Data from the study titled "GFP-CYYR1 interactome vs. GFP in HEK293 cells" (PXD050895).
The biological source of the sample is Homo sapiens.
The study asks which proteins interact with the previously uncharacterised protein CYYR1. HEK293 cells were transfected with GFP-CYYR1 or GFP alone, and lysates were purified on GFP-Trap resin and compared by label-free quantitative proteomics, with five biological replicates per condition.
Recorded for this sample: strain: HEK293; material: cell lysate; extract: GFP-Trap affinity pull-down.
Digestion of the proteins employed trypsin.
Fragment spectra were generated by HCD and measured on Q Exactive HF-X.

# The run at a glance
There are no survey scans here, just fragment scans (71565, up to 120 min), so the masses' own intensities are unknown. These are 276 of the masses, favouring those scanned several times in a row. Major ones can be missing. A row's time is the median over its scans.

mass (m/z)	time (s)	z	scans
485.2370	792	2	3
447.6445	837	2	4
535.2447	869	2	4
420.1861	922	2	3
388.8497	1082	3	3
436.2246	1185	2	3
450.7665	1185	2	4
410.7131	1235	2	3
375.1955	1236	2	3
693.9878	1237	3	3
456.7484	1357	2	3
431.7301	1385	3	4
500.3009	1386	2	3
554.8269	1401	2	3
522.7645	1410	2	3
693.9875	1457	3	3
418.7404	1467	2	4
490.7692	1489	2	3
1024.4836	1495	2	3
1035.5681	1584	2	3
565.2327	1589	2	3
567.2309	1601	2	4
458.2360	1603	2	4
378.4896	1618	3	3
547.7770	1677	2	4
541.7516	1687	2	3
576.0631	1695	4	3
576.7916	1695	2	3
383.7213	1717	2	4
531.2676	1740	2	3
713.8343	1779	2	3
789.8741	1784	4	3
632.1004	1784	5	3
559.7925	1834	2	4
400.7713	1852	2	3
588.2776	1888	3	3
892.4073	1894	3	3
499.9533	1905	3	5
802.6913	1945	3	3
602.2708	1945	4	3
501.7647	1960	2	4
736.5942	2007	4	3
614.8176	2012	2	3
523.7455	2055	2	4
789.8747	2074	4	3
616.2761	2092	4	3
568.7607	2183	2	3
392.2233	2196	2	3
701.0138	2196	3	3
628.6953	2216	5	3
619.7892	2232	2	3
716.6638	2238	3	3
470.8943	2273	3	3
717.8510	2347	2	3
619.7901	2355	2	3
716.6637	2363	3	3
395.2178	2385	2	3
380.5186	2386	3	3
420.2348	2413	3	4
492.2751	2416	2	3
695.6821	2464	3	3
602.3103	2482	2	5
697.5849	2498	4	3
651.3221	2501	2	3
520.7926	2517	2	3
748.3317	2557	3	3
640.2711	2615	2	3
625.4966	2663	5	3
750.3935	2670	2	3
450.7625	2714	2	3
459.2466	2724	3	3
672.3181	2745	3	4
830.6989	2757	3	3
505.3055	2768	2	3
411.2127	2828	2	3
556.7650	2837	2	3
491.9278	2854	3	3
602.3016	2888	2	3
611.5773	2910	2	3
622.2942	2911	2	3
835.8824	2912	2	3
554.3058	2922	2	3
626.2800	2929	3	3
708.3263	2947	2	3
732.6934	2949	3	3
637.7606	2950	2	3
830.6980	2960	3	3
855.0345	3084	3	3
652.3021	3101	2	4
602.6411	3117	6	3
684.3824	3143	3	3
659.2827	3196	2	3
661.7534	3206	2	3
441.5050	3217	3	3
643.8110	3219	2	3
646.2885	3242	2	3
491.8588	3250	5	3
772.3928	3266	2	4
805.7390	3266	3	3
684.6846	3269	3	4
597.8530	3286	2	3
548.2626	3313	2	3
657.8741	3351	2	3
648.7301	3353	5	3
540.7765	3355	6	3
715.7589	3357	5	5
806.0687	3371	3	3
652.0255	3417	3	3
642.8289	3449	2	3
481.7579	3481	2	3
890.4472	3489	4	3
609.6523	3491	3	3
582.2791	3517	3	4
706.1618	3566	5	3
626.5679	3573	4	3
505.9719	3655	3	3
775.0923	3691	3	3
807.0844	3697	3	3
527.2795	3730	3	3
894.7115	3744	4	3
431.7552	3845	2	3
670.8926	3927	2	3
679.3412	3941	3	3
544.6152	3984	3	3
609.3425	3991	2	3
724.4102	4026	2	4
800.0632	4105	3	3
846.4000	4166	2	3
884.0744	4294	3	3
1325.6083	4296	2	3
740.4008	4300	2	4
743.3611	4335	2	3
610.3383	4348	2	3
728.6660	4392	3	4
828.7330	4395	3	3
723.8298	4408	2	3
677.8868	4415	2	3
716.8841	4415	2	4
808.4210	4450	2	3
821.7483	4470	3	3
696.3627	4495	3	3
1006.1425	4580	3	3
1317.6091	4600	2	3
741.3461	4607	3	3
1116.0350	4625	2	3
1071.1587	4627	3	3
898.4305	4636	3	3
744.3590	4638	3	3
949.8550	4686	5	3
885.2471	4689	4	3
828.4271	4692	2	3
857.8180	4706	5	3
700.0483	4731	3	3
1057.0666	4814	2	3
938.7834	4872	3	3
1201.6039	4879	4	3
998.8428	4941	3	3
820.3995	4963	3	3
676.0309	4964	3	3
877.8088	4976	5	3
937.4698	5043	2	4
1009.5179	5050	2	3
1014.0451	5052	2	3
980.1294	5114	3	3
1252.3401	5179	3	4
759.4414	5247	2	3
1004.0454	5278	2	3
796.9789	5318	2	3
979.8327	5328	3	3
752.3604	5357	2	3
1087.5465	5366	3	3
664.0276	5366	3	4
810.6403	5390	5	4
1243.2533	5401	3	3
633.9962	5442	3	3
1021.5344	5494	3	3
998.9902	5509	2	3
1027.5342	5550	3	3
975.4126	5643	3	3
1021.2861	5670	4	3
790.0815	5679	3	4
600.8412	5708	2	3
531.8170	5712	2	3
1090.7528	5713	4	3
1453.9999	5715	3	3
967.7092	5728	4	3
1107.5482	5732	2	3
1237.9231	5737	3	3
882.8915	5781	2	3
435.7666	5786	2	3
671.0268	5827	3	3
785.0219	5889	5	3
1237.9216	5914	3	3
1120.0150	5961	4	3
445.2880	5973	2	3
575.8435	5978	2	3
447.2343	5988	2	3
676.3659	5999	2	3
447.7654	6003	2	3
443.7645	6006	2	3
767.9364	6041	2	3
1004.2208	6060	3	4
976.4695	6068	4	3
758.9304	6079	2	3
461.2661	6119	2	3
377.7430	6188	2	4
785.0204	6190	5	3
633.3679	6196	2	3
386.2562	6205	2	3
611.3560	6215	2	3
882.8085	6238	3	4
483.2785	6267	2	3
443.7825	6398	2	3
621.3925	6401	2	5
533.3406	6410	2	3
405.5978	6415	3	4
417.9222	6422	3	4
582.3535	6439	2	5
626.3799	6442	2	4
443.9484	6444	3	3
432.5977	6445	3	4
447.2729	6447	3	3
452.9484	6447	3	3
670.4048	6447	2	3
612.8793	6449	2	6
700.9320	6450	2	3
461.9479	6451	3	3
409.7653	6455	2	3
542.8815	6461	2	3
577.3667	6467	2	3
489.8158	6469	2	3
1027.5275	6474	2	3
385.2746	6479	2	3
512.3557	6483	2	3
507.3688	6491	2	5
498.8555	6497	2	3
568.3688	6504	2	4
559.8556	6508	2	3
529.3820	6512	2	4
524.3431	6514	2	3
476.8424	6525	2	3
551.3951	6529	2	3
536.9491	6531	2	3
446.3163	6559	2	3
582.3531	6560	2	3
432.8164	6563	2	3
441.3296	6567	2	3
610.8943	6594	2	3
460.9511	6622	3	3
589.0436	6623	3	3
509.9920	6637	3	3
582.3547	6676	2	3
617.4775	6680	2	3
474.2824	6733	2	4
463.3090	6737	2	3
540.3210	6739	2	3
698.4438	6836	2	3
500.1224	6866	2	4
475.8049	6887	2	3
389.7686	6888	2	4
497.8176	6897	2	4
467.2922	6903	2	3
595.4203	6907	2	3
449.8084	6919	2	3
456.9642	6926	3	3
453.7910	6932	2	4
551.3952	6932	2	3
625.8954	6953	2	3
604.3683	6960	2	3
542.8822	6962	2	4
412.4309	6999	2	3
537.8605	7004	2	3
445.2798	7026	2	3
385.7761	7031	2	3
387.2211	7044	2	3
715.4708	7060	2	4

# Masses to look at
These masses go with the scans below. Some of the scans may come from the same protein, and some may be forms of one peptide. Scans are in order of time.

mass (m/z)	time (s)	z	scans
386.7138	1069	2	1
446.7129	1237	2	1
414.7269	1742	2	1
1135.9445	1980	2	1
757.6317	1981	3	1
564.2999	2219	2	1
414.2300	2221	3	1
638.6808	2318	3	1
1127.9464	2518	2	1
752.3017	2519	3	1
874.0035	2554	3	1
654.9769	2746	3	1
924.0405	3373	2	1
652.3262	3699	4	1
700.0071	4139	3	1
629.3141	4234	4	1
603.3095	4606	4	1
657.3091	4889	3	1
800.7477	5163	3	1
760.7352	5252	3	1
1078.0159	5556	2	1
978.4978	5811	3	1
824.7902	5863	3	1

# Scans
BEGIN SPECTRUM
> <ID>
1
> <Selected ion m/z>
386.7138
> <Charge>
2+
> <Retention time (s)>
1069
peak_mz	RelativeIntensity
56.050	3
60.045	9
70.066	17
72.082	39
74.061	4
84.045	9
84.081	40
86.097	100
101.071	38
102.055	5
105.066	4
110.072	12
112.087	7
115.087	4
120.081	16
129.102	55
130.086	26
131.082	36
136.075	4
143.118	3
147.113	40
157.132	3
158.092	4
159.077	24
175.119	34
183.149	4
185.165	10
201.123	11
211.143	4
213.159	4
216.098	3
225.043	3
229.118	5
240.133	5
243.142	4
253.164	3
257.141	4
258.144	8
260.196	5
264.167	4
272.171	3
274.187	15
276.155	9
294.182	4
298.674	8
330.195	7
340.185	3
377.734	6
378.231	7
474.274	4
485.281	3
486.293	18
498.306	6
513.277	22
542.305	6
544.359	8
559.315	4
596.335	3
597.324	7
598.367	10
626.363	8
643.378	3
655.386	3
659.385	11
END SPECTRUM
What it could be: {"SAQPIEK": "98%"}
Fragment ions:
86.097 Imm-L/I
129.102 y1-H2O
147.113 y1
84.081 Imm-K-NH3
101.071 Imm-Q
131.082 a2
130.086 y1-NH3
159.077 b2
486.293 y4
70.066 Imm-P
276.155 y2
60.045 a1
84.045 Imm-E-H2O
258.144 y2-H2O
298.674 y5-H2O++
597.324 y5-NH3
102.055 Imm-E
340.185 internal PIE
596.335 y5-H2O

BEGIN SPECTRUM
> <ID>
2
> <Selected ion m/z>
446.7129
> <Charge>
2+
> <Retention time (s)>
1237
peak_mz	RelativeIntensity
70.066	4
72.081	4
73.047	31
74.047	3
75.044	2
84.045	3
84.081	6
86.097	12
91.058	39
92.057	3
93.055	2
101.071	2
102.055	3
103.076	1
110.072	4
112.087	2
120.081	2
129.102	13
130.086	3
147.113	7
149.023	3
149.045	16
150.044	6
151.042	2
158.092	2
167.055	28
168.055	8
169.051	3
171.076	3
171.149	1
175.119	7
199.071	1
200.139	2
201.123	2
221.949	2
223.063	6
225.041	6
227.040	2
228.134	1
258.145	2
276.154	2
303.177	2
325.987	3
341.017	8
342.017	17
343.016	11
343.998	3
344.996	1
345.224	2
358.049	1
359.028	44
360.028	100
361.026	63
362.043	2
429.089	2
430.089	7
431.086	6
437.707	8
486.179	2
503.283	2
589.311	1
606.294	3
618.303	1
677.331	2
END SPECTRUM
What it could be: {"QSACNLEK": "90%"}
Fragment ions:
129.102 y1-H2O
86.097 Imm-L/I
437.707 precursor-H2O++
147.113 y1
84.081 Imm-K-NH3
130.086 y1-NH3
84.045 Imm-E-H2O
606.294 y5
102.055 Imm-E
101.071 a1
677.331 y6
486.179 b5-H2O
258.145 y2-H2O
503.283 y4
276.154 y2
199.071 b2-NH3

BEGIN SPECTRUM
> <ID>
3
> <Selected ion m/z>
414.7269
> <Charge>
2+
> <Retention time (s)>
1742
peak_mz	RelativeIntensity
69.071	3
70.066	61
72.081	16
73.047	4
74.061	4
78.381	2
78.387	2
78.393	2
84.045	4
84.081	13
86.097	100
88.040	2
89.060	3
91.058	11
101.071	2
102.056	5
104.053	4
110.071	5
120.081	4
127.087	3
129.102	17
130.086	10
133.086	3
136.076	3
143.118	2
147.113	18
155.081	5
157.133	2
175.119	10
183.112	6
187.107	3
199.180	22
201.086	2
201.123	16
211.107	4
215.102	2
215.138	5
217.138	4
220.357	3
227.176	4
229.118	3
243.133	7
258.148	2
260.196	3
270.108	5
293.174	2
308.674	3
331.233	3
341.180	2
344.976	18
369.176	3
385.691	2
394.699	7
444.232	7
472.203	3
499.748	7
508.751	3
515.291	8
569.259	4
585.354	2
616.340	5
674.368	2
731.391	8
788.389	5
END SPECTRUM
What it could be: {"PGDVEAIK": "90%"}
Fragment ions:
86.097 Imm-L/I
70.066 Imm-P
147.113 y1
129.102 y1-H2O
72.081 Imm-V
201.123 internal VE-CO
84.081 Imm-K-NH3
130.086 y1-NH3
731.391 y7
270.108 b3
102.056 Imm-E
155.081 b2
569.259 b6
84.045 Imm-E-H2O
211.107 internal VE-H2O
127.087 a2
331.233 y3
229.118 internal VE
187.107 internal DV-CO
260.196 y2
369.176 b4
215.102 internal DV
341.180 a4
201.086 internal EA
674.368 y6
88.040 Imm-D

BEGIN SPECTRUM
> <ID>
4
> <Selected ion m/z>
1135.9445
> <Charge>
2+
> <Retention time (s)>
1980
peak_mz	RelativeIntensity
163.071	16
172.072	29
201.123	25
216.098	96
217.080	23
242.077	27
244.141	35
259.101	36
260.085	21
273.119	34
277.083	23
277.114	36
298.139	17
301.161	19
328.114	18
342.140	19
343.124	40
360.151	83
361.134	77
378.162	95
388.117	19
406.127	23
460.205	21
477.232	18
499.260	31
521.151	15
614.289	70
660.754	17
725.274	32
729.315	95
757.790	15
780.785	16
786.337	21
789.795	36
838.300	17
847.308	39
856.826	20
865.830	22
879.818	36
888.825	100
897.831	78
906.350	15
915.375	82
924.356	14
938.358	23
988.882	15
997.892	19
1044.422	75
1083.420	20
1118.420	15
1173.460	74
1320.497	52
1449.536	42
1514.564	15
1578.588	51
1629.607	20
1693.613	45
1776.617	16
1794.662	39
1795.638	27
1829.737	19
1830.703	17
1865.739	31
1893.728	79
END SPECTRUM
What it could be: {"RSGPTDDGEEEM(+15.99)EEDTVTNGS": "99%"}
Fragment ions:
888.825 b16-H2O++
216.098 internal TN
378.162 y4
729.315 b7
360.151 y4-H2O
915.375 b9
1893.728 b17
897.831 b16++
361.134 y4-NH3
1044.422 b10
1173.460 b11
614.289 b6
1320.497 b12
1578.588 b14
1693.613 b15
1449.536 b13
1794.662 b16
847.308 b15++
277.114 y3
789.795 b14++
259.101 y3-H2O
244.141 b2
273.119 internal TNG
725.274 b13++
1865.739 a17
499.260 b5
172.072 internal NG
201.123 internal TV
277.083 internal EM(+15.99)
406.127 internal EEM(+15.99)
217.080 internal TD
938.358 b17-H2O++
786.337 b8
260.085 y3-NH3
460.205 y5-NH3
1083.420 b20++
1629.607 b15-CH4SO
997.892 b18++
1829.737 b17-CH4SO
388.117 internal EEM(+15.99)-H2O
301.161 b3
477.232 y5
838.300 b15-H2O++
660.754 b12++
163.071 y2
780.785 b14-H2O++
521.151 internal M(+15.99)EED
988.882 b18-H2O++

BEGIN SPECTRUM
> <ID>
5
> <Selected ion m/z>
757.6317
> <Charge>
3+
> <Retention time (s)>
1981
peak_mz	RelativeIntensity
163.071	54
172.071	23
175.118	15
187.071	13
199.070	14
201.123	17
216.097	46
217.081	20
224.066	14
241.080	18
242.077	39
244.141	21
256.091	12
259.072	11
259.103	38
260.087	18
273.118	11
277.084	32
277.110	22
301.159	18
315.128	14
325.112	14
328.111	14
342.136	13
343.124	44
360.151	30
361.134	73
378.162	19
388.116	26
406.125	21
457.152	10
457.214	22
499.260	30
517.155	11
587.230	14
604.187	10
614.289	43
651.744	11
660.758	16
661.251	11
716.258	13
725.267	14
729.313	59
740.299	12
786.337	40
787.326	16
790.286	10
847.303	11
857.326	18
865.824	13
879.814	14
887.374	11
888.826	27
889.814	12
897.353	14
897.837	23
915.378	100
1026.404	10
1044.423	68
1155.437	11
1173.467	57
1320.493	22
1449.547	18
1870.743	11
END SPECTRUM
The same neutral mass as scan 4, at another charge and at about the same time. Shared peaks include scan 4's b12++, b13, b13++, b15++, b16++, y2, y3 and y4.
What it could be: {"RSGPTDDGEEEM(+15.99)EEDTVTNGS": "99%"}
Fragment ions:
915.378 b9
361.134 y4-NH3
1044.423 b10
729.313 b7
1173.467 b11
163.071 y2
216.097 internal TN
614.289 b6
786.337 b8
259.103 y3-H2O
277.084 internal EM(+15.99)
499.260 b5
360.151 y4-H2O
888.826 b16-H2O++
388.116 internal EEM(+15.99)-H2O
172.071 internal NG
897.837 b16++
1320.493 b12
277.110 y3
406.125 internal EEM(+15.99)
244.141 b2
217.081 internal TD
378.162 y4
260.087 y3-NH3
1449.547 b13
301.159 b3
201.123 internal TV
660.758 b12++
725.267 b13++
587.230 b11++
199.070 internal TD-H2O
897.353 b9-H2O
716.258 b13-H2O++
187.071 internal GE
847.303 b15++
1155.437 b11-H2O
651.744 b12-H2O++
273.118 internal TNG
259.072 internal EM(+15.99)-H2O
1026.404 b10-H2O

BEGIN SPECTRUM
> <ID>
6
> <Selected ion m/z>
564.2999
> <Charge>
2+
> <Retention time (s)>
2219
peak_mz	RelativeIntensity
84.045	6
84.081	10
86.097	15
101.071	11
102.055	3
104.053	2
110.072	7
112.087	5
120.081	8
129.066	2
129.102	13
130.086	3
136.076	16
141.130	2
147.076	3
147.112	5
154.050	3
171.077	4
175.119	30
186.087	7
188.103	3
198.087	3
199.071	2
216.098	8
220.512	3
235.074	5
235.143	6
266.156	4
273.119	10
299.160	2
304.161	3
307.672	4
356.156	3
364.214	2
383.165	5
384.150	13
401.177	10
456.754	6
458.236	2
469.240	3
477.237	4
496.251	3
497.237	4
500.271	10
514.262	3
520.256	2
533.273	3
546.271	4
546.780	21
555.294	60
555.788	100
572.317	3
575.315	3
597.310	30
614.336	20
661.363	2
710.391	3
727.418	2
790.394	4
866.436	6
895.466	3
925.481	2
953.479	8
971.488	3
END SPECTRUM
What it could be: {"QSGQIPGRER": "99%"}
Fragment ions:
555.788 precursor-NH3++
555.294 precursor-H2O++
175.119 y1
597.310 y5-NH3
614.336 y5
86.097 Imm-L/I
384.150 b4-NH3
101.071 a1
273.119 b3
401.177 b4
500.271 y9++
216.098 b2
953.479 b9
186.087 internal GQ
84.045 Imm-E-H2O
456.754 y8++
112.087 Imm-R-NH3
383.165 b4-H2O
307.672 y5++
497.237 b5-NH3
188.103 a2
198.087 b2-H2O
304.161 y2
895.466 y8-NH3
514.262 b5
496.251 b5-H2O
710.391 y6-NH3
102.055 Imm-E
727.418 y6
299.160 y5-NH3++
199.071 b2-NH3
925.481 a9
364.214 y6++

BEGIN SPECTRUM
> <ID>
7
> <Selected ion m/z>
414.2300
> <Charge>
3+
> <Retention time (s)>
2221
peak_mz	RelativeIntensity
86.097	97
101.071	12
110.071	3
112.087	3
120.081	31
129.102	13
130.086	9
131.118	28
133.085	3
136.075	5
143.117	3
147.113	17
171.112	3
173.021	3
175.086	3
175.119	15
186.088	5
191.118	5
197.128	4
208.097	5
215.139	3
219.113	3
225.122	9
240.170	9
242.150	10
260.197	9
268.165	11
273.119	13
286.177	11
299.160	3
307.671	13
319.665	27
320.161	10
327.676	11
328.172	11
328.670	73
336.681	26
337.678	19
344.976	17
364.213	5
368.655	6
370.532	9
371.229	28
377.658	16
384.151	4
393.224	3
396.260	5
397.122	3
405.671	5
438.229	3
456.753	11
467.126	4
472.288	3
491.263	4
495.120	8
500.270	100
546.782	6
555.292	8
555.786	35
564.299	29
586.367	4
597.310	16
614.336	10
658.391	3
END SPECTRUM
Compared with scan 6, this peptide measures about 113.08 Da heavier. Shared peaks include that scan's y1, y5, y5++, y6++, y8++ and y9++.
What it could be: {"LQSGQIPGRER": "99%"}
Fragment ions:
500.270 y9++
86.097 Imm-L/I
555.786 y10-NH3++
564.299 y10++
597.310 y5-NH3
175.119 y1
307.671 y5++
273.119 internal QSG
101.071 Imm-Q
268.165 internal IPG
456.753 y8++
242.150 b2
614.336 y5
225.122 b2-NH3
555.292 y10-H2O++
364.213 y6++
186.088 internal GQ
491.263 y9-H2O++
299.160 y5-NH3++
112.087 Imm-R-NH3

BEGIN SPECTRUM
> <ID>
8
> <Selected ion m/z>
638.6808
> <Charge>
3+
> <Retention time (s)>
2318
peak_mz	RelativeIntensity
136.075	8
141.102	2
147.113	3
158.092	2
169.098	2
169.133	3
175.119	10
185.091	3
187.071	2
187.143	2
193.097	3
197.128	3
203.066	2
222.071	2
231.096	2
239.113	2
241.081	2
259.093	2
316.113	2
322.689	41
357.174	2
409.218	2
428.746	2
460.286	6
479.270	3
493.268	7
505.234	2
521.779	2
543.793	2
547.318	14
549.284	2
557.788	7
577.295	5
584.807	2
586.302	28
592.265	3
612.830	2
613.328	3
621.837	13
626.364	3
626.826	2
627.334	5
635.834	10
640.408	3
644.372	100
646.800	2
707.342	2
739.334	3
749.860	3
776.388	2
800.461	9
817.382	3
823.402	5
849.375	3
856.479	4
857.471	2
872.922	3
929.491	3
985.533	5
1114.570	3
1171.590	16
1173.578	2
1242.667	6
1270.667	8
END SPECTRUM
What it could be: {"KIRLESEEEGVPSTAIR": "99%"}
Fragment ions:
644.372 y6
322.689 y6++
586.302 b10++
1171.590 b10
547.318 y5
635.834 b11++
175.119 y1
800.461 y8
1270.667 b11
493.268 b8++
557.788 b9++
460.286 y4
1242.667 a11
985.533 b8
577.295 b10-H2O++
856.479 b7
169.133 internal VP-CO
626.364 y6-H2O
185.091 internal PS
929.491 y9
640.408 b5
197.128 internal VP
1114.570 b9
187.071 internal EG
259.093 internal EE
316.113 internal EEG
241.081 internal EE-H2O
357.174 internal PSTA
231.096 internal EE-CO
428.746 b7++
626.826 b11-H2O++
158.092 y1-NH3

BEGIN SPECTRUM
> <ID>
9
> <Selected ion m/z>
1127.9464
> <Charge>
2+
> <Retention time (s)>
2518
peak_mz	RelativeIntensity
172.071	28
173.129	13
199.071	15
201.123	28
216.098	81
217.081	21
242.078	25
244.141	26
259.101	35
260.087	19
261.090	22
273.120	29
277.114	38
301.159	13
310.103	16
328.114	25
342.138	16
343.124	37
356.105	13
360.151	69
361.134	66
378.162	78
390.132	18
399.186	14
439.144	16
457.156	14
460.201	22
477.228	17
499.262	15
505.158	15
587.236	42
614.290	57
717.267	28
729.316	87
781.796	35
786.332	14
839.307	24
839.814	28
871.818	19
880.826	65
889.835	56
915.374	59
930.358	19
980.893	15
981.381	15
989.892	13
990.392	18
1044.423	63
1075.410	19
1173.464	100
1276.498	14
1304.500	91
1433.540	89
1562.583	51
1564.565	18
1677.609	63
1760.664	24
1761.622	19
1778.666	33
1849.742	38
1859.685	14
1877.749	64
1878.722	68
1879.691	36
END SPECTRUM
Against scan 5, this peptide measures about 16.00 Da lighter. The peaks in common include that scan's b7, b8, b9, b10, b11, b11++, y3 and y4. Shifted by that mass, divided by the ion's charge: that scan's b12 to 1304.500, b13 to 1433.540, b13++ to 717.267, b15++ to 839.307, b16++ to 889.835.
What it could be: {"RSGPTDDGEEEMEEDTVTNGS": "99%"}
Fragment ions:
1173.464 b11
1304.500 b12
1433.540 b13
729.316 b7
216.098 internal TN
378.162 y4
360.151 y4-H2O
361.134 y4-NH3
880.826 b16-H2O++
1877.749 b17
1677.609 b15
1044.423 b10
915.374 b9
614.290 b6
889.835 b16++
1562.583 b14
587.236 b11++
1849.742 a17
277.114 y3
781.796 b14++
259.101 y3-H2O
1778.666 b16
273.120 internal TNG
717.267 b13++
839.814 b15++ iso1
201.123 internal TV
172.071 internal NG
244.141 b2
839.307 b15++
1760.664 b16-H2O
460.201 y5-NH3
261.090 internal EM
217.081 internal TD
260.087 y3-NH3
930.358 b17-H2O++
1075.410 b20++
1761.622 b16-NH3
390.132 internal EEM
990.392 b18++ iso1
477.228 y5
981.381 b18-NH3++
199.071 internal TD-H2O
505.158 internal MEED
499.262 b5
980.893 b18-H2O++
786.332 b8
301.159 b3
173.129 internal TV-CO
989.892 b18++

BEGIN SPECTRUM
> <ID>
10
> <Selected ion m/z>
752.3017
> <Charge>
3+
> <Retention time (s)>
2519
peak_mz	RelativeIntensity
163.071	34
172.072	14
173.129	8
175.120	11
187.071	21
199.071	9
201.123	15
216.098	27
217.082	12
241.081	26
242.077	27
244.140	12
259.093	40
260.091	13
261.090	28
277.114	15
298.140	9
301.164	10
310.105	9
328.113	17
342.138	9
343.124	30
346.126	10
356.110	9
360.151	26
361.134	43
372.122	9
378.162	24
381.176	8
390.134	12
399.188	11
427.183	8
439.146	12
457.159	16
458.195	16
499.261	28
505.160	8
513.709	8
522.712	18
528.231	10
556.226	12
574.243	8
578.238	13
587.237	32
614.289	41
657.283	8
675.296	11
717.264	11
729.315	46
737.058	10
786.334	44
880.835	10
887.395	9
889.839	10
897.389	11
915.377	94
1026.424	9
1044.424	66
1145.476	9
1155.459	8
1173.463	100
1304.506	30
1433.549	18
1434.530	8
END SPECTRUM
Same neutral mass as scan 9, at another charge and at about the same time. Shared peaks include scan 9's b10, b11, b11++, b12, b13, b16++, y3 and y4.
What it could be: {"RSGPTDDGEEEMEEDTVTNGS": "99%"}
Fragment ions:
1173.463 b11
915.377 b9
1044.424 b10
729.315 b7
786.334 b8
361.134 y4-NH3
614.289 b6
259.093 internal EE
163.071 y2
587.237 b11++
1304.506 b12
261.090 internal EM
499.261 b5
216.098 internal TN
360.151 y4-H2O
241.081 internal EE-H2O
378.162 y4
187.071 internal GE
1433.549 b13
522.712 b10++
328.113 internal EDT-H2O
458.195 b9++
277.114 y3
201.123 internal TV
172.072 internal NG
260.091 y3-NH3
578.238 b11-H2O++
390.134 internal EEM
217.082 internal TD
244.140 b2
675.296 y7-H2O
301.164 b3
880.835 b16-H2O++
889.839 b16++
346.126 internal EDT
1145.476 a11
372.122 internal EEM-H2O
199.071 internal TD-H2O
173.129 internal TV-CO
513.709 b10-H2O++
505.160 internal MEED
1155.459 b11-H2O

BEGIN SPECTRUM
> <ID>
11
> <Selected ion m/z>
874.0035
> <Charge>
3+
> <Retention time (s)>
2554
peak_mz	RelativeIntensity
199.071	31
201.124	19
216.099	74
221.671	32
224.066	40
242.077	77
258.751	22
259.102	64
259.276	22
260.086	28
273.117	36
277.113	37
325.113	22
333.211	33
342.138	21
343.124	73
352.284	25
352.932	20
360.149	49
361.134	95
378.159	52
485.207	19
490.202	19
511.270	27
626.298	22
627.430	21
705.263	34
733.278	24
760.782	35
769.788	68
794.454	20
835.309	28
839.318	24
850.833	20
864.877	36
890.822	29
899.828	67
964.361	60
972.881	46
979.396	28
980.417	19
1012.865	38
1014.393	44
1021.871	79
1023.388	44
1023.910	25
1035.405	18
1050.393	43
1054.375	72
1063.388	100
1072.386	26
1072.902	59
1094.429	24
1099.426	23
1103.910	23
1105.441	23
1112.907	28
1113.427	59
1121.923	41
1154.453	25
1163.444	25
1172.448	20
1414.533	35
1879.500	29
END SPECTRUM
Against scan 10, this peptide measures about 365.11 Da heavier. The peaks in common include that scan's y3 and y4. Moved by the same mass, divided by the ion's charge: scan 10's b6 to 979.396 (b8 here), b7 to 1094.429 (b9 here), b10++ to 705.263 (b12++ here), b11++ to 769.788 (b13++ here), b16++ to 1072.386 (b18++ here).
What it could be: {"ERRS(+79.97)GPTDDGEEEMEEDTVTNGS": "80%", "ERRSGPT(+79.97)DDGEEEMEEDTVTNGS": "10%"}
The doubt is over which residue is modified.
Fragment ions, taking the likeliest candidate:
1063.388 b18-H2O++
361.134 y4-NH3
1021.871 b17++
216.099 internal TN
769.788 b13++
899.828 b15++
259.102 y3-H2O
964.361 b16++
378.159 y4
360.149 y4-H2O
972.881 b17-H3PO4++
1023.388 b18-H3PO4++
1121.923 b19++
1012.865 b17-H2O++
277.113 y3
273.117 internal TNG
760.782 b13-H2O++
705.263 b12++
890.822 b15-H2O++
979.396 b8
835.309 b14++
260.086 y3-NH3
1112.907 b19-H2O++
511.270 b4-H3PO4
1072.386 b18++
1163.444 b20-H2O++
1094.429 b9
1172.448 b20++
850.833 b15-H3PO4++
490.202 b8++
201.124 internal TV

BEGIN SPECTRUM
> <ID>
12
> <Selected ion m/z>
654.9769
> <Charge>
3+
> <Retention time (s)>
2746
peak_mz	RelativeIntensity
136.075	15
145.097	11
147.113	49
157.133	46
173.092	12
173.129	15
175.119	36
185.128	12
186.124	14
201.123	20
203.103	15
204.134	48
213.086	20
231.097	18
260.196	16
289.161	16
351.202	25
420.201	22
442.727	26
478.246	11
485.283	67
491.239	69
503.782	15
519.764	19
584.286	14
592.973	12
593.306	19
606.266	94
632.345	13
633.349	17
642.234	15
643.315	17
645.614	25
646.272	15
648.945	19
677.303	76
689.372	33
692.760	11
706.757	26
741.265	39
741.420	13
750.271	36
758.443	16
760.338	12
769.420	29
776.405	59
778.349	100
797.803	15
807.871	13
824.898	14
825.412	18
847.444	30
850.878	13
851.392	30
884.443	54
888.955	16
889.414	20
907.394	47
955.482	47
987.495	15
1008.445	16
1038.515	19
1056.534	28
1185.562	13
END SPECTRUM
What it could be: {"LQRELEDATETADAMNR": "99%"}
Fragment ions:
778.349 y7
606.266 y5
677.303 y6
491.239 y4
884.443 b7
955.482 b8
907.394 y8
175.119 y1
769.420 b6
1056.534 b9
442.727 b7++
420.201 y3
213.086 internal TE-H2O
1038.515 b9-H2O
519.764 b9-H2O++
231.097 internal TE
1008.445 y9
289.161 y2
203.103 internal TE-CO
584.286 b10-H2O++
741.420 a6
760.338 y7-H2O
173.092 internal AT
145.097 internal AT-CO
478.246 b8++

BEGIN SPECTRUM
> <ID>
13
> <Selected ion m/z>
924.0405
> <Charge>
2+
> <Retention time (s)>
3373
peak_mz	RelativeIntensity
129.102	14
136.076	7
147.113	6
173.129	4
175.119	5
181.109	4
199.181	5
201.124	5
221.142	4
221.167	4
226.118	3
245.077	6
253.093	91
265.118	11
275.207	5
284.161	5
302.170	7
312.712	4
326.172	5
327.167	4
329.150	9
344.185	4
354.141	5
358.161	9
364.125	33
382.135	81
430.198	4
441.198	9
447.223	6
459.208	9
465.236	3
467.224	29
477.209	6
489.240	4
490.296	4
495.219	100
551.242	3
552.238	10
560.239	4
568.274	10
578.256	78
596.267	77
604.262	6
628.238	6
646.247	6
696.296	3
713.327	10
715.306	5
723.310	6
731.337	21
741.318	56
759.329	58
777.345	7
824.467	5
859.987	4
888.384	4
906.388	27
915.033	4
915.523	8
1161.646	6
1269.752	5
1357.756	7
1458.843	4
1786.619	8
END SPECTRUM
What it could be: {"SLTYLSILRNPVTNKK": "90%"}
Fragment ions:
129.102 y1-H2O
915.523 precursor-NH3++
136.076 Imm-Y
302.170 b3
147.113 y1
1161.646 b10
447.223 b4-H2O
201.124 b2
1269.752 y11
284.161 b3-H2O
275.207 y2
915.033 precursor-H2O++
173.129 a2
1458.843 b13
490.296 y4
465.236 b4

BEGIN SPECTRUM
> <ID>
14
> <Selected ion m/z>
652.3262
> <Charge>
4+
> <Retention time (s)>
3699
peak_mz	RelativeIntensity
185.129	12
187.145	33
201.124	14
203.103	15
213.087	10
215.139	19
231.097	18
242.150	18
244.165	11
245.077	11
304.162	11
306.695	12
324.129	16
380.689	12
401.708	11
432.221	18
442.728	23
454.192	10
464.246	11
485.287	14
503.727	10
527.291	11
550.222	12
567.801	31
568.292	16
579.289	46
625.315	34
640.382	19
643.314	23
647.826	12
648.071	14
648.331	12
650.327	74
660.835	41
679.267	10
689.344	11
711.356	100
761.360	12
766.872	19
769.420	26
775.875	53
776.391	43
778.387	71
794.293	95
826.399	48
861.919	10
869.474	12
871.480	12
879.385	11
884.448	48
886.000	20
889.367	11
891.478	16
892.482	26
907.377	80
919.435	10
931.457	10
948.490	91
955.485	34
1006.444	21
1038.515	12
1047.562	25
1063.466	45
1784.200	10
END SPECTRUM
Relative to scan 12, this peptide measures about 643.37 Da heavier. The peaks in common include scan 12's b6, b7, b7++ and b8.
What it could be: {"LQRELEDATETADAMNREVSSLK": "99%"}
Fragment ions:
711.356 y13++
775.875 y14++
884.448 b7
826.399 y15++
660.835 y12++
625.315 y11++
955.485 b8
567.801 y10++
769.420 b6
442.728 b7++
640.382 b5
766.872 y14-H2O++
242.150 b2
648.071 precursor-NH3++++
1038.515 b9-H2O
647.826 precursor-H2O++++
527.291 b4
861.919 y16++
919.435 y17++
Apparently also in the isolation window: HGEPEEDIVGLQAFQER, charge 3, m/z 651.98; its peaks: y2 304.162, b3 324.129, y3 432.221, b5 550.222, y4 579.289, y5 650.327, b6 679.267, y6 778.387, b7 794.293, b8 907.377, y8 948.490, b9 1006.444, y9 1047.562, b10 1063.466

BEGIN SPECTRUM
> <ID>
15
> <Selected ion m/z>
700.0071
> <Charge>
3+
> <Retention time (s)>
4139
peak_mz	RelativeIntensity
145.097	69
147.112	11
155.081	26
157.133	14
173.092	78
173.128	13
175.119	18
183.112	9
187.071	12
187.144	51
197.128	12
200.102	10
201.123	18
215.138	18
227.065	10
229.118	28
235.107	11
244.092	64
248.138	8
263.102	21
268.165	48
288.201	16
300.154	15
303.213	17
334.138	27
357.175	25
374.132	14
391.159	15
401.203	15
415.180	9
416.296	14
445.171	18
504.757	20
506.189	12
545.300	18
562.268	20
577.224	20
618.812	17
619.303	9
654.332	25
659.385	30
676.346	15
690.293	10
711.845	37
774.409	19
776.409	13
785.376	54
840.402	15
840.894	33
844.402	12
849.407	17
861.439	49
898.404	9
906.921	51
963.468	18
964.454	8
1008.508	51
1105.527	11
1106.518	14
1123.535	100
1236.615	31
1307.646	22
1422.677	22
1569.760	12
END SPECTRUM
What it could be: {"ATLDQFDAIDFSDNEIRK": "99%"}
Fragment ions:
1123.535 y9
173.092 b2
145.097 a2
244.092 internal DQ
785.376 y13++
1008.508 y8
906.921 y15++
187.144 internal TL-CO
861.439 y7
268.165 b3-H2O
711.845 y12++
840.894 y14-NH3++
1236.615 y10
659.385 y5
229.118 internal LD
334.138 internal FDA
155.081 b2-H2O
357.175 internal LDQ
654.332 y11++
1422.677 y12
1307.646 y11
263.102 internal FD
562.268 y9++
504.757 y8++
774.409 y6
963.468 y16++
215.138 internal TL
201.123 internal LD-CO
618.812 y10++
849.407 y14++
303.213 y2
401.203 b4
840.402 y14-H2O++
391.159 internal DQF
300.154 internal DAI
416.296 y3
1106.518 y9-NH3
197.128 internal TL-H2O
506.189 internal DQFD
187.071 internal DA
1569.760 y13
235.107 internal FS
147.112 y1
1105.527 y9-H2O
898.404 y15-NH3++
415.180 internal DAID

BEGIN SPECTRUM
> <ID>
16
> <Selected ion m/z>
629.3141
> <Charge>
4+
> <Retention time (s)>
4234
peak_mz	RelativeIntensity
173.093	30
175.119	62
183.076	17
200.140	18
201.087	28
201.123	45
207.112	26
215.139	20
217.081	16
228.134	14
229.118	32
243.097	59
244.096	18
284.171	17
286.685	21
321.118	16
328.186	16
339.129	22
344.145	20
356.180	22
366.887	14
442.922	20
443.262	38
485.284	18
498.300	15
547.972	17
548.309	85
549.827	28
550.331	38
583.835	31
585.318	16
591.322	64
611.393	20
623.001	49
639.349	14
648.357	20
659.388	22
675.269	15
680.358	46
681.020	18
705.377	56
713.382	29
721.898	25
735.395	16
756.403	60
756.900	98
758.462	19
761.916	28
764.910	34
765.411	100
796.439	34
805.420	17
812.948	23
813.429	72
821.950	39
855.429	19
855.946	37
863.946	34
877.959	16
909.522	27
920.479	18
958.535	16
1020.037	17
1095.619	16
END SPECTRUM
What it could be: {"VEDMAELTCLNEASVLHNLKER": "99%"}
Fragment ions:
548.309 y9++
813.429 y14++
175.119 y1
705.377 y12++
201.123 a2
863.946 y15++
796.439 y6
229.118 b2
583.835 y10++
761.916 y13++
909.522 y7
659.388 y5
344.145 b3
648.357 y11++
855.429 y15-NH3++
920.479 y16++
1095.619 y9
675.269 b6
639.349 y11-H2O++

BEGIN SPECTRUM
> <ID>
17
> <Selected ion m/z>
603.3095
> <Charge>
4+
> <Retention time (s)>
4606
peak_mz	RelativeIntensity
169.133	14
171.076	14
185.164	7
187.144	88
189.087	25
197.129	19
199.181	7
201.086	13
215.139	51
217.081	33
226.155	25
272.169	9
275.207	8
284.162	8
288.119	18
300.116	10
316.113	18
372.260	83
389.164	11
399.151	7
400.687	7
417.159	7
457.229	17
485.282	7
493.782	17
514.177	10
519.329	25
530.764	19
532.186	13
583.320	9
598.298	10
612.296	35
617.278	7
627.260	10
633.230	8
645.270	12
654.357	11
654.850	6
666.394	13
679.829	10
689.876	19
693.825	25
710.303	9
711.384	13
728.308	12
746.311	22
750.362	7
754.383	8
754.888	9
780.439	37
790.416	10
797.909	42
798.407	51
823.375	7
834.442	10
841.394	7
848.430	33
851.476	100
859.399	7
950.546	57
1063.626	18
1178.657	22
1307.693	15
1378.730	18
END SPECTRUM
What it could be: {"EERTFHIFYYLLSGAGEHLK": "99%"}
Fragment ions:
798.407 y8
797.909 b12-H2O++
612.296 b9++
693.825 b10++
530.764 b8++
457.229 b7++
711.384 y7
654.357 y6
583.320 y5
750.362 b11++
400.687 b6++
Apparently also in the isolation window: ITSEAEDLVANFFPKK, charge 3, m/z 603.65; its peaks: b2 215.139, y2 275.207, y3 372.260, y4 519.329, y5 666.394, y6 780.439, y7 851.476, b8 859.399, y8 950.546, y9 1063.626, y10 1178.657, y11 1307.693, y12 1378.730

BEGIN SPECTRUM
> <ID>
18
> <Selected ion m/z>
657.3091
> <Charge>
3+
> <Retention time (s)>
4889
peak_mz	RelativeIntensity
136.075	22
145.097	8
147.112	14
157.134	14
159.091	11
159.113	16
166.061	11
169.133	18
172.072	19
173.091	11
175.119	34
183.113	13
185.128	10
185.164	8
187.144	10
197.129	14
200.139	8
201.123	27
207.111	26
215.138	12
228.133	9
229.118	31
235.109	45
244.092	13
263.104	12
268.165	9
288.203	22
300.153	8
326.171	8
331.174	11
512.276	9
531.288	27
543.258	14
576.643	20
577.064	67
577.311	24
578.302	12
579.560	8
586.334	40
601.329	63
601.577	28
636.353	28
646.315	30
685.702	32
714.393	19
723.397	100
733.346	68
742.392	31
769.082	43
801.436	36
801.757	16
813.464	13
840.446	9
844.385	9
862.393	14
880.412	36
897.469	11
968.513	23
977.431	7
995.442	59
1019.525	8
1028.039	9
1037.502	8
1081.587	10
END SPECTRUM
Relative to scan 15, the neutral mass is about 128.09 Da lighter. The peaks in common include that scan's b2. Moved by the same mass: that scan's y2 to 175.119 (y1 here), y3 to 288.203 (y2 here), y5 to 531.288 (y4 here), y6 to 646.315 (y5 here), y7 to 733.346 (y6 here).
What it could be: {"ATLDQFDAIDFSDNEIR": "99%"}
Fragment ions:
733.346 y6
995.442 y8
880.412 y7
175.119 y1
646.315 y5
531.288 y4
288.203 y2
862.393 b8
173.091 b2
844.385 b8-H2O
268.165 b3-H2O
300.153 internal DAI
145.097 a2
977.431 y8-H2O

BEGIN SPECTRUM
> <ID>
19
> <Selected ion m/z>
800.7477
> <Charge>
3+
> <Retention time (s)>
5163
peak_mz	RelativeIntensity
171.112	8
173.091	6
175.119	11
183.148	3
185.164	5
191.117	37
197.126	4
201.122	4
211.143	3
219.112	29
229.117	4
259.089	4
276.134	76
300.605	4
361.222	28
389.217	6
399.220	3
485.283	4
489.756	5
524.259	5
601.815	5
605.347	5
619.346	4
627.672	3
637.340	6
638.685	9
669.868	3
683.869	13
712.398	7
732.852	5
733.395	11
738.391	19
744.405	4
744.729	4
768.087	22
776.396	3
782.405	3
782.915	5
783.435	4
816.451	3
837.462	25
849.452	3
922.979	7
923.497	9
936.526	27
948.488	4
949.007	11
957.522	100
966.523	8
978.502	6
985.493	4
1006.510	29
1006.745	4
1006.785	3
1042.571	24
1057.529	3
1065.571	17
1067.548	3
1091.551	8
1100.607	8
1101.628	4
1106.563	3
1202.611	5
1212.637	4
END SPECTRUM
What it could be: {"AFGIPIRVYT(+79.97)HEVVTLWYR": "95%"}
Fragment ions:
957.522 y15-H3PO4++
276.134 b3
191.117 a2
219.112 b2
1006.510 y15++
361.222 a4
936.526 y7
837.462 y6
1042.571 y17-H3PO4++
768.087 precursor-H3PO4+++
738.391 y5
1065.571 y8
683.869 b12-H3PO4++
733.395 b13-H3PO4++
175.119 y1
1091.551 y17++
171.112 internal GI
1100.607 b10-H3PO4
389.217 b4
637.340 y4
524.259 y3
732.852 b12++
1202.611 y9
601.815 y9++
619.346 b11-H3PO4++
201.122 internal VT
229.117 internal EV
183.148 internal IP-CO
211.143 internal IP

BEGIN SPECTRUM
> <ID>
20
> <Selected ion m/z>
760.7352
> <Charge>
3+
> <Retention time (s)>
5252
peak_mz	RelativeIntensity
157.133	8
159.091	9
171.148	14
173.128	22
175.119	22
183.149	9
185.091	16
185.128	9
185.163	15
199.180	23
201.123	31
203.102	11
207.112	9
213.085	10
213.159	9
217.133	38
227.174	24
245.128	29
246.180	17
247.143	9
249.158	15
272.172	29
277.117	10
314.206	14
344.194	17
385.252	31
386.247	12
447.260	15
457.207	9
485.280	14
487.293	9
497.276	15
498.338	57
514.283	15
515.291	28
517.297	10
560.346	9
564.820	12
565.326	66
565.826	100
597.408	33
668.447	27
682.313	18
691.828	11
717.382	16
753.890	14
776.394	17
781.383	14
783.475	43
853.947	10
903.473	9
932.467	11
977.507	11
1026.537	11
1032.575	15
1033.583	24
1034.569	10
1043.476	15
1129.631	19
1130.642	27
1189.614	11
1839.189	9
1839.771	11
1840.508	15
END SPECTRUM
What it could be: {"ETPFVFKLEDYQDAVIIPR": "99%"}
Fragment ions:
498.338 y4
783.475 y7
597.408 y5
385.252 y3
272.172 y2
668.447 y6
175.119 y1
344.194 internal PFV
447.260 y8-H2O++
203.102 a2
1189.614 y10
853.947 y14++
213.085 b2-H2O
457.207 b4-H2O

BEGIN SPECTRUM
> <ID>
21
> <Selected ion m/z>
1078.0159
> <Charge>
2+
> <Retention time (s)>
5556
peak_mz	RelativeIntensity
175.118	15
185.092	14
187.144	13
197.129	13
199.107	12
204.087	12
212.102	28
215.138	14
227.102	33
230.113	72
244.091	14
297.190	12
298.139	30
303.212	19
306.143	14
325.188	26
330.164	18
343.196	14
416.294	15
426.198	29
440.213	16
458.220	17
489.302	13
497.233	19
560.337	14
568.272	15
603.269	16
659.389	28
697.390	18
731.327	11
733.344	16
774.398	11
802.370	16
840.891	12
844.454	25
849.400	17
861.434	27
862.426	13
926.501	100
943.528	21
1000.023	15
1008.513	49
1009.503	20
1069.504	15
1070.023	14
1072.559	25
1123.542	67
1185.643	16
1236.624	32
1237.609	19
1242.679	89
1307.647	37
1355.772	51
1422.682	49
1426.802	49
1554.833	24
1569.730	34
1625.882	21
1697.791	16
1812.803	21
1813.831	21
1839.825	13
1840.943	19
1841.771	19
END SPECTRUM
Compared with scan 15, the neutral mass is about 57.02 Da heavier. Recurring here: that scan's y7, y8, y9, y10, y11, y12, y13 and y14++. Moved by the same mass: scan 15's b2 to 230.113 (b3 here), b4 to 458.220 (b5 here).
What it could be: {"GATLDQFDAIDFSDNEIRK": "99%"}
Fragment ions:
230.113 b3
1123.542 y9
1008.513 y8
1422.682 y12
1307.647 y11
1569.730 y13
1236.624 y10
212.102 b3-H2O
659.389 y5
861.434 y7
325.188 b4-H2O
1812.803 y15
303.212 y2
330.164 internal TLD
849.400 y14++
458.220 b5
440.213 b5-H2O
1697.791 y14
733.344 b7
416.294 y3
568.272 b6-H2O
1069.504 precursor-NH3++
343.196 b4
215.138 internal TL
244.091 internal DQ
187.144 internal TL-CO
197.129 internal TL-H2O
840.891 y14-NH3++
774.398 y6

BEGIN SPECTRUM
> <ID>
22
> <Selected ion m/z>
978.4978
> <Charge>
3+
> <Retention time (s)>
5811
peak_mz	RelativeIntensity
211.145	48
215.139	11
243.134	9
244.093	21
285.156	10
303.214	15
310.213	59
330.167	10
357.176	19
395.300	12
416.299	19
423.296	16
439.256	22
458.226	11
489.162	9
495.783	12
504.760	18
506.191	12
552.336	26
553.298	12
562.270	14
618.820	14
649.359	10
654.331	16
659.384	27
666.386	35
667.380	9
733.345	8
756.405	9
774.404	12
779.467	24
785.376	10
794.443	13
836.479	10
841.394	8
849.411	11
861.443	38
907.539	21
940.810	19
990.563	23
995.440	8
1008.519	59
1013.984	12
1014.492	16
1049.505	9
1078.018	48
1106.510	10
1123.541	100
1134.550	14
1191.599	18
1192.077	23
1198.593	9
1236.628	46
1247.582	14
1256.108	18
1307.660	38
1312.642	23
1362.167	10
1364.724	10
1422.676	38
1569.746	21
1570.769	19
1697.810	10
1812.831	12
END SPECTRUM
Compared with scan 21, this peptide measures about 778.45 Da heavier. Recurring here: scan 21's y9, y10, y11, y12, y13, y14, y14++ and y15.
What it could be: {"IPVIENLGATLDQFDAIDFSDNEIRK": "98%"}
Fragment ions:
1123.541 y9
310.213 b3
1008.519 y8
211.145 b2
1078.018 y19++
1236.628 y10
1422.676 y12
1307.660 y11
861.443 y7
666.386 b6
659.384 y5
552.336 b5
779.467 b7
990.563 b10-H2O
1312.642 y23++
439.256 internal PVIE
1569.746 y13
907.539 b9
244.093 internal EN
940.810 y25+++
357.176 internal IEN
416.299 y3
504.760 y8++
1256.108 y22++
1191.599 y21++
654.331 y11++
1014.492 y17++ iso1
423.296 b4
303.214 y2
562.270 y9++
1247.582 y22-NH3++
618.820 y10++
1134.550 y20++
1812.831 y15
553.298 internal PVIEN
506.191 internal DQFD
1013.984 y17++
774.404 y6
395.300 a4
849.411 y14++
215.139 internal TL
458.226 internal TLDQ
330.167 internal TLD
1697.810 y14
1364.724 b13
1362.167 y24++
1106.510 y9-NH3
649.359 b6-NH3
836.479 b8
285.156 internal NLG
785.376 y13++
756.405 y6-H2O
243.134 internal IE
1049.505 y18++

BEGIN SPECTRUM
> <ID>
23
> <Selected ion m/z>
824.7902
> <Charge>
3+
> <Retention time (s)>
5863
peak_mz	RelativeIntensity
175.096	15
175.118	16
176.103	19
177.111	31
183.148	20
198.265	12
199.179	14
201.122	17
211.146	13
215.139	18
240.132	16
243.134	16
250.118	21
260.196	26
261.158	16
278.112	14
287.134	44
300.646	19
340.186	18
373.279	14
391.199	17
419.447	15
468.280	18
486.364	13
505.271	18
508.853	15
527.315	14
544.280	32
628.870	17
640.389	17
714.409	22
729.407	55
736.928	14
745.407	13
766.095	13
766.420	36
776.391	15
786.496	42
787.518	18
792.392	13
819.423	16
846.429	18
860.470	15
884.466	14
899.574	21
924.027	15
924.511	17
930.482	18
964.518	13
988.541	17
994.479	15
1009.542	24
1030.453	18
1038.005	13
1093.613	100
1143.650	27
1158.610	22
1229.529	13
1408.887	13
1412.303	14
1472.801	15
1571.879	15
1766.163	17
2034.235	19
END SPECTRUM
What it could be: {"SAQPIEKFVTDIDELGKDLLLK": "99%"}
Fragment ions:
1093.613 y19++
729.407 y19+++
287.134 b3
786.496 y7
1143.650 y10
260.196 y2
899.574 y8
468.280 internal PIEK
340.186 internal PIE
628.870 y11++
988.541 y17++
1571.879 y14
924.027 y16++
1472.801 y13
373.279 y3
884.466 b8-NH3
736.928 y13++
486.364 y4

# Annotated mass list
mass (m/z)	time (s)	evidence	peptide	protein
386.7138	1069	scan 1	SAQPIEK	CDK6
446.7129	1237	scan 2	QSACNLEK	MYH9
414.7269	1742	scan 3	PGDVEAIK	SNRPA1
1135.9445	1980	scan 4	RSGPTDDGEEEM(+15.99)EEDTVTNGS	SNRPA1
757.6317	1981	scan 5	RSGPTDDGEEEM(+15.99)EEDTVTNGS	SNRPA1
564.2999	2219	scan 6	QSGQIPGRER	SNRPA1
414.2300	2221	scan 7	LQSGQIPGRER	SNRPA1
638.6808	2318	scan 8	KIRLESEEEGVPSTAIR	CDK1
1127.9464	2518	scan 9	RSGPTDDGEEEMEEDTVTNGS	SNRPA1
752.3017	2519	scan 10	RSGPTDDGEEEMEEDTVTNGS	SNRPA1
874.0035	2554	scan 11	ERRS(+79.97)GPTDDGEEEMEEDTVTNGS (site uncertain)	SNRPA1
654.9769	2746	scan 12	LQRELEDATETADAMNR	MYH9
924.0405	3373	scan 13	SLTYLSILRNPVTNKK	SNRPA1
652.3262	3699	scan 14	LQRELEDATETADAMNREVSSLK	MYH9
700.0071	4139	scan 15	ATLDQFDAIDFSDNEIRK	SNRPA1
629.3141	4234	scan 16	VEDMAELTCLNEASVLHNLKER	MYH9
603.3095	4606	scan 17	EERTFHIFYYLLSGAGEHLK	MYH9
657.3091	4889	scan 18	ATLDQFDAIDFSDNEIR	SNRPA1
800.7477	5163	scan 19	AFGIPIRVYT(+79.97)HEVVTLWYR	CDK1
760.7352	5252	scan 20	ETPFVFKLEDYQDAVIIPR	DICER1
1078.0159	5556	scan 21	GATLDQFDAIDFSDNEIRK	SNRPA1
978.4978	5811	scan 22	IPVIENLGATLDQFDAIDFSDNEIRK	SNRPA1
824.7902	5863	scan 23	SAQPIEKFVTDIDELGKDLLLK	CDK6

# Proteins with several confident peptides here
- Scans 1 and 23: 2 peptides of Cyclin-dependent kinase 6 (CDK6, Q00534). These scans cover residues 258-279 of its 326 residues.
- Scans 2, 12, 14, 16 and 17: 5 peptides of Myosin-9 (MYH9, P35579). These scans cover residues 83-104, 270-289, 1434-1441 and 1896-1918 of its 1960 residues.
- Scans 3, 4, 5, 6, 7, 9, 10, 11, 13, 15, 18, 21 and 22: 10 peptides of U2 small nuclear ribonucleoprotein A' (SNRPA1, P09661). These scans cover residues 31-56, 114-129, 198-205 and 224-255 of its 255 residues.
- Scans 8 and 19: 2 peptides of Cyclin-dependent kinase 1 (CDK1, P06493). These scans cover residues 34-50 and 152-170 of its 297 residues.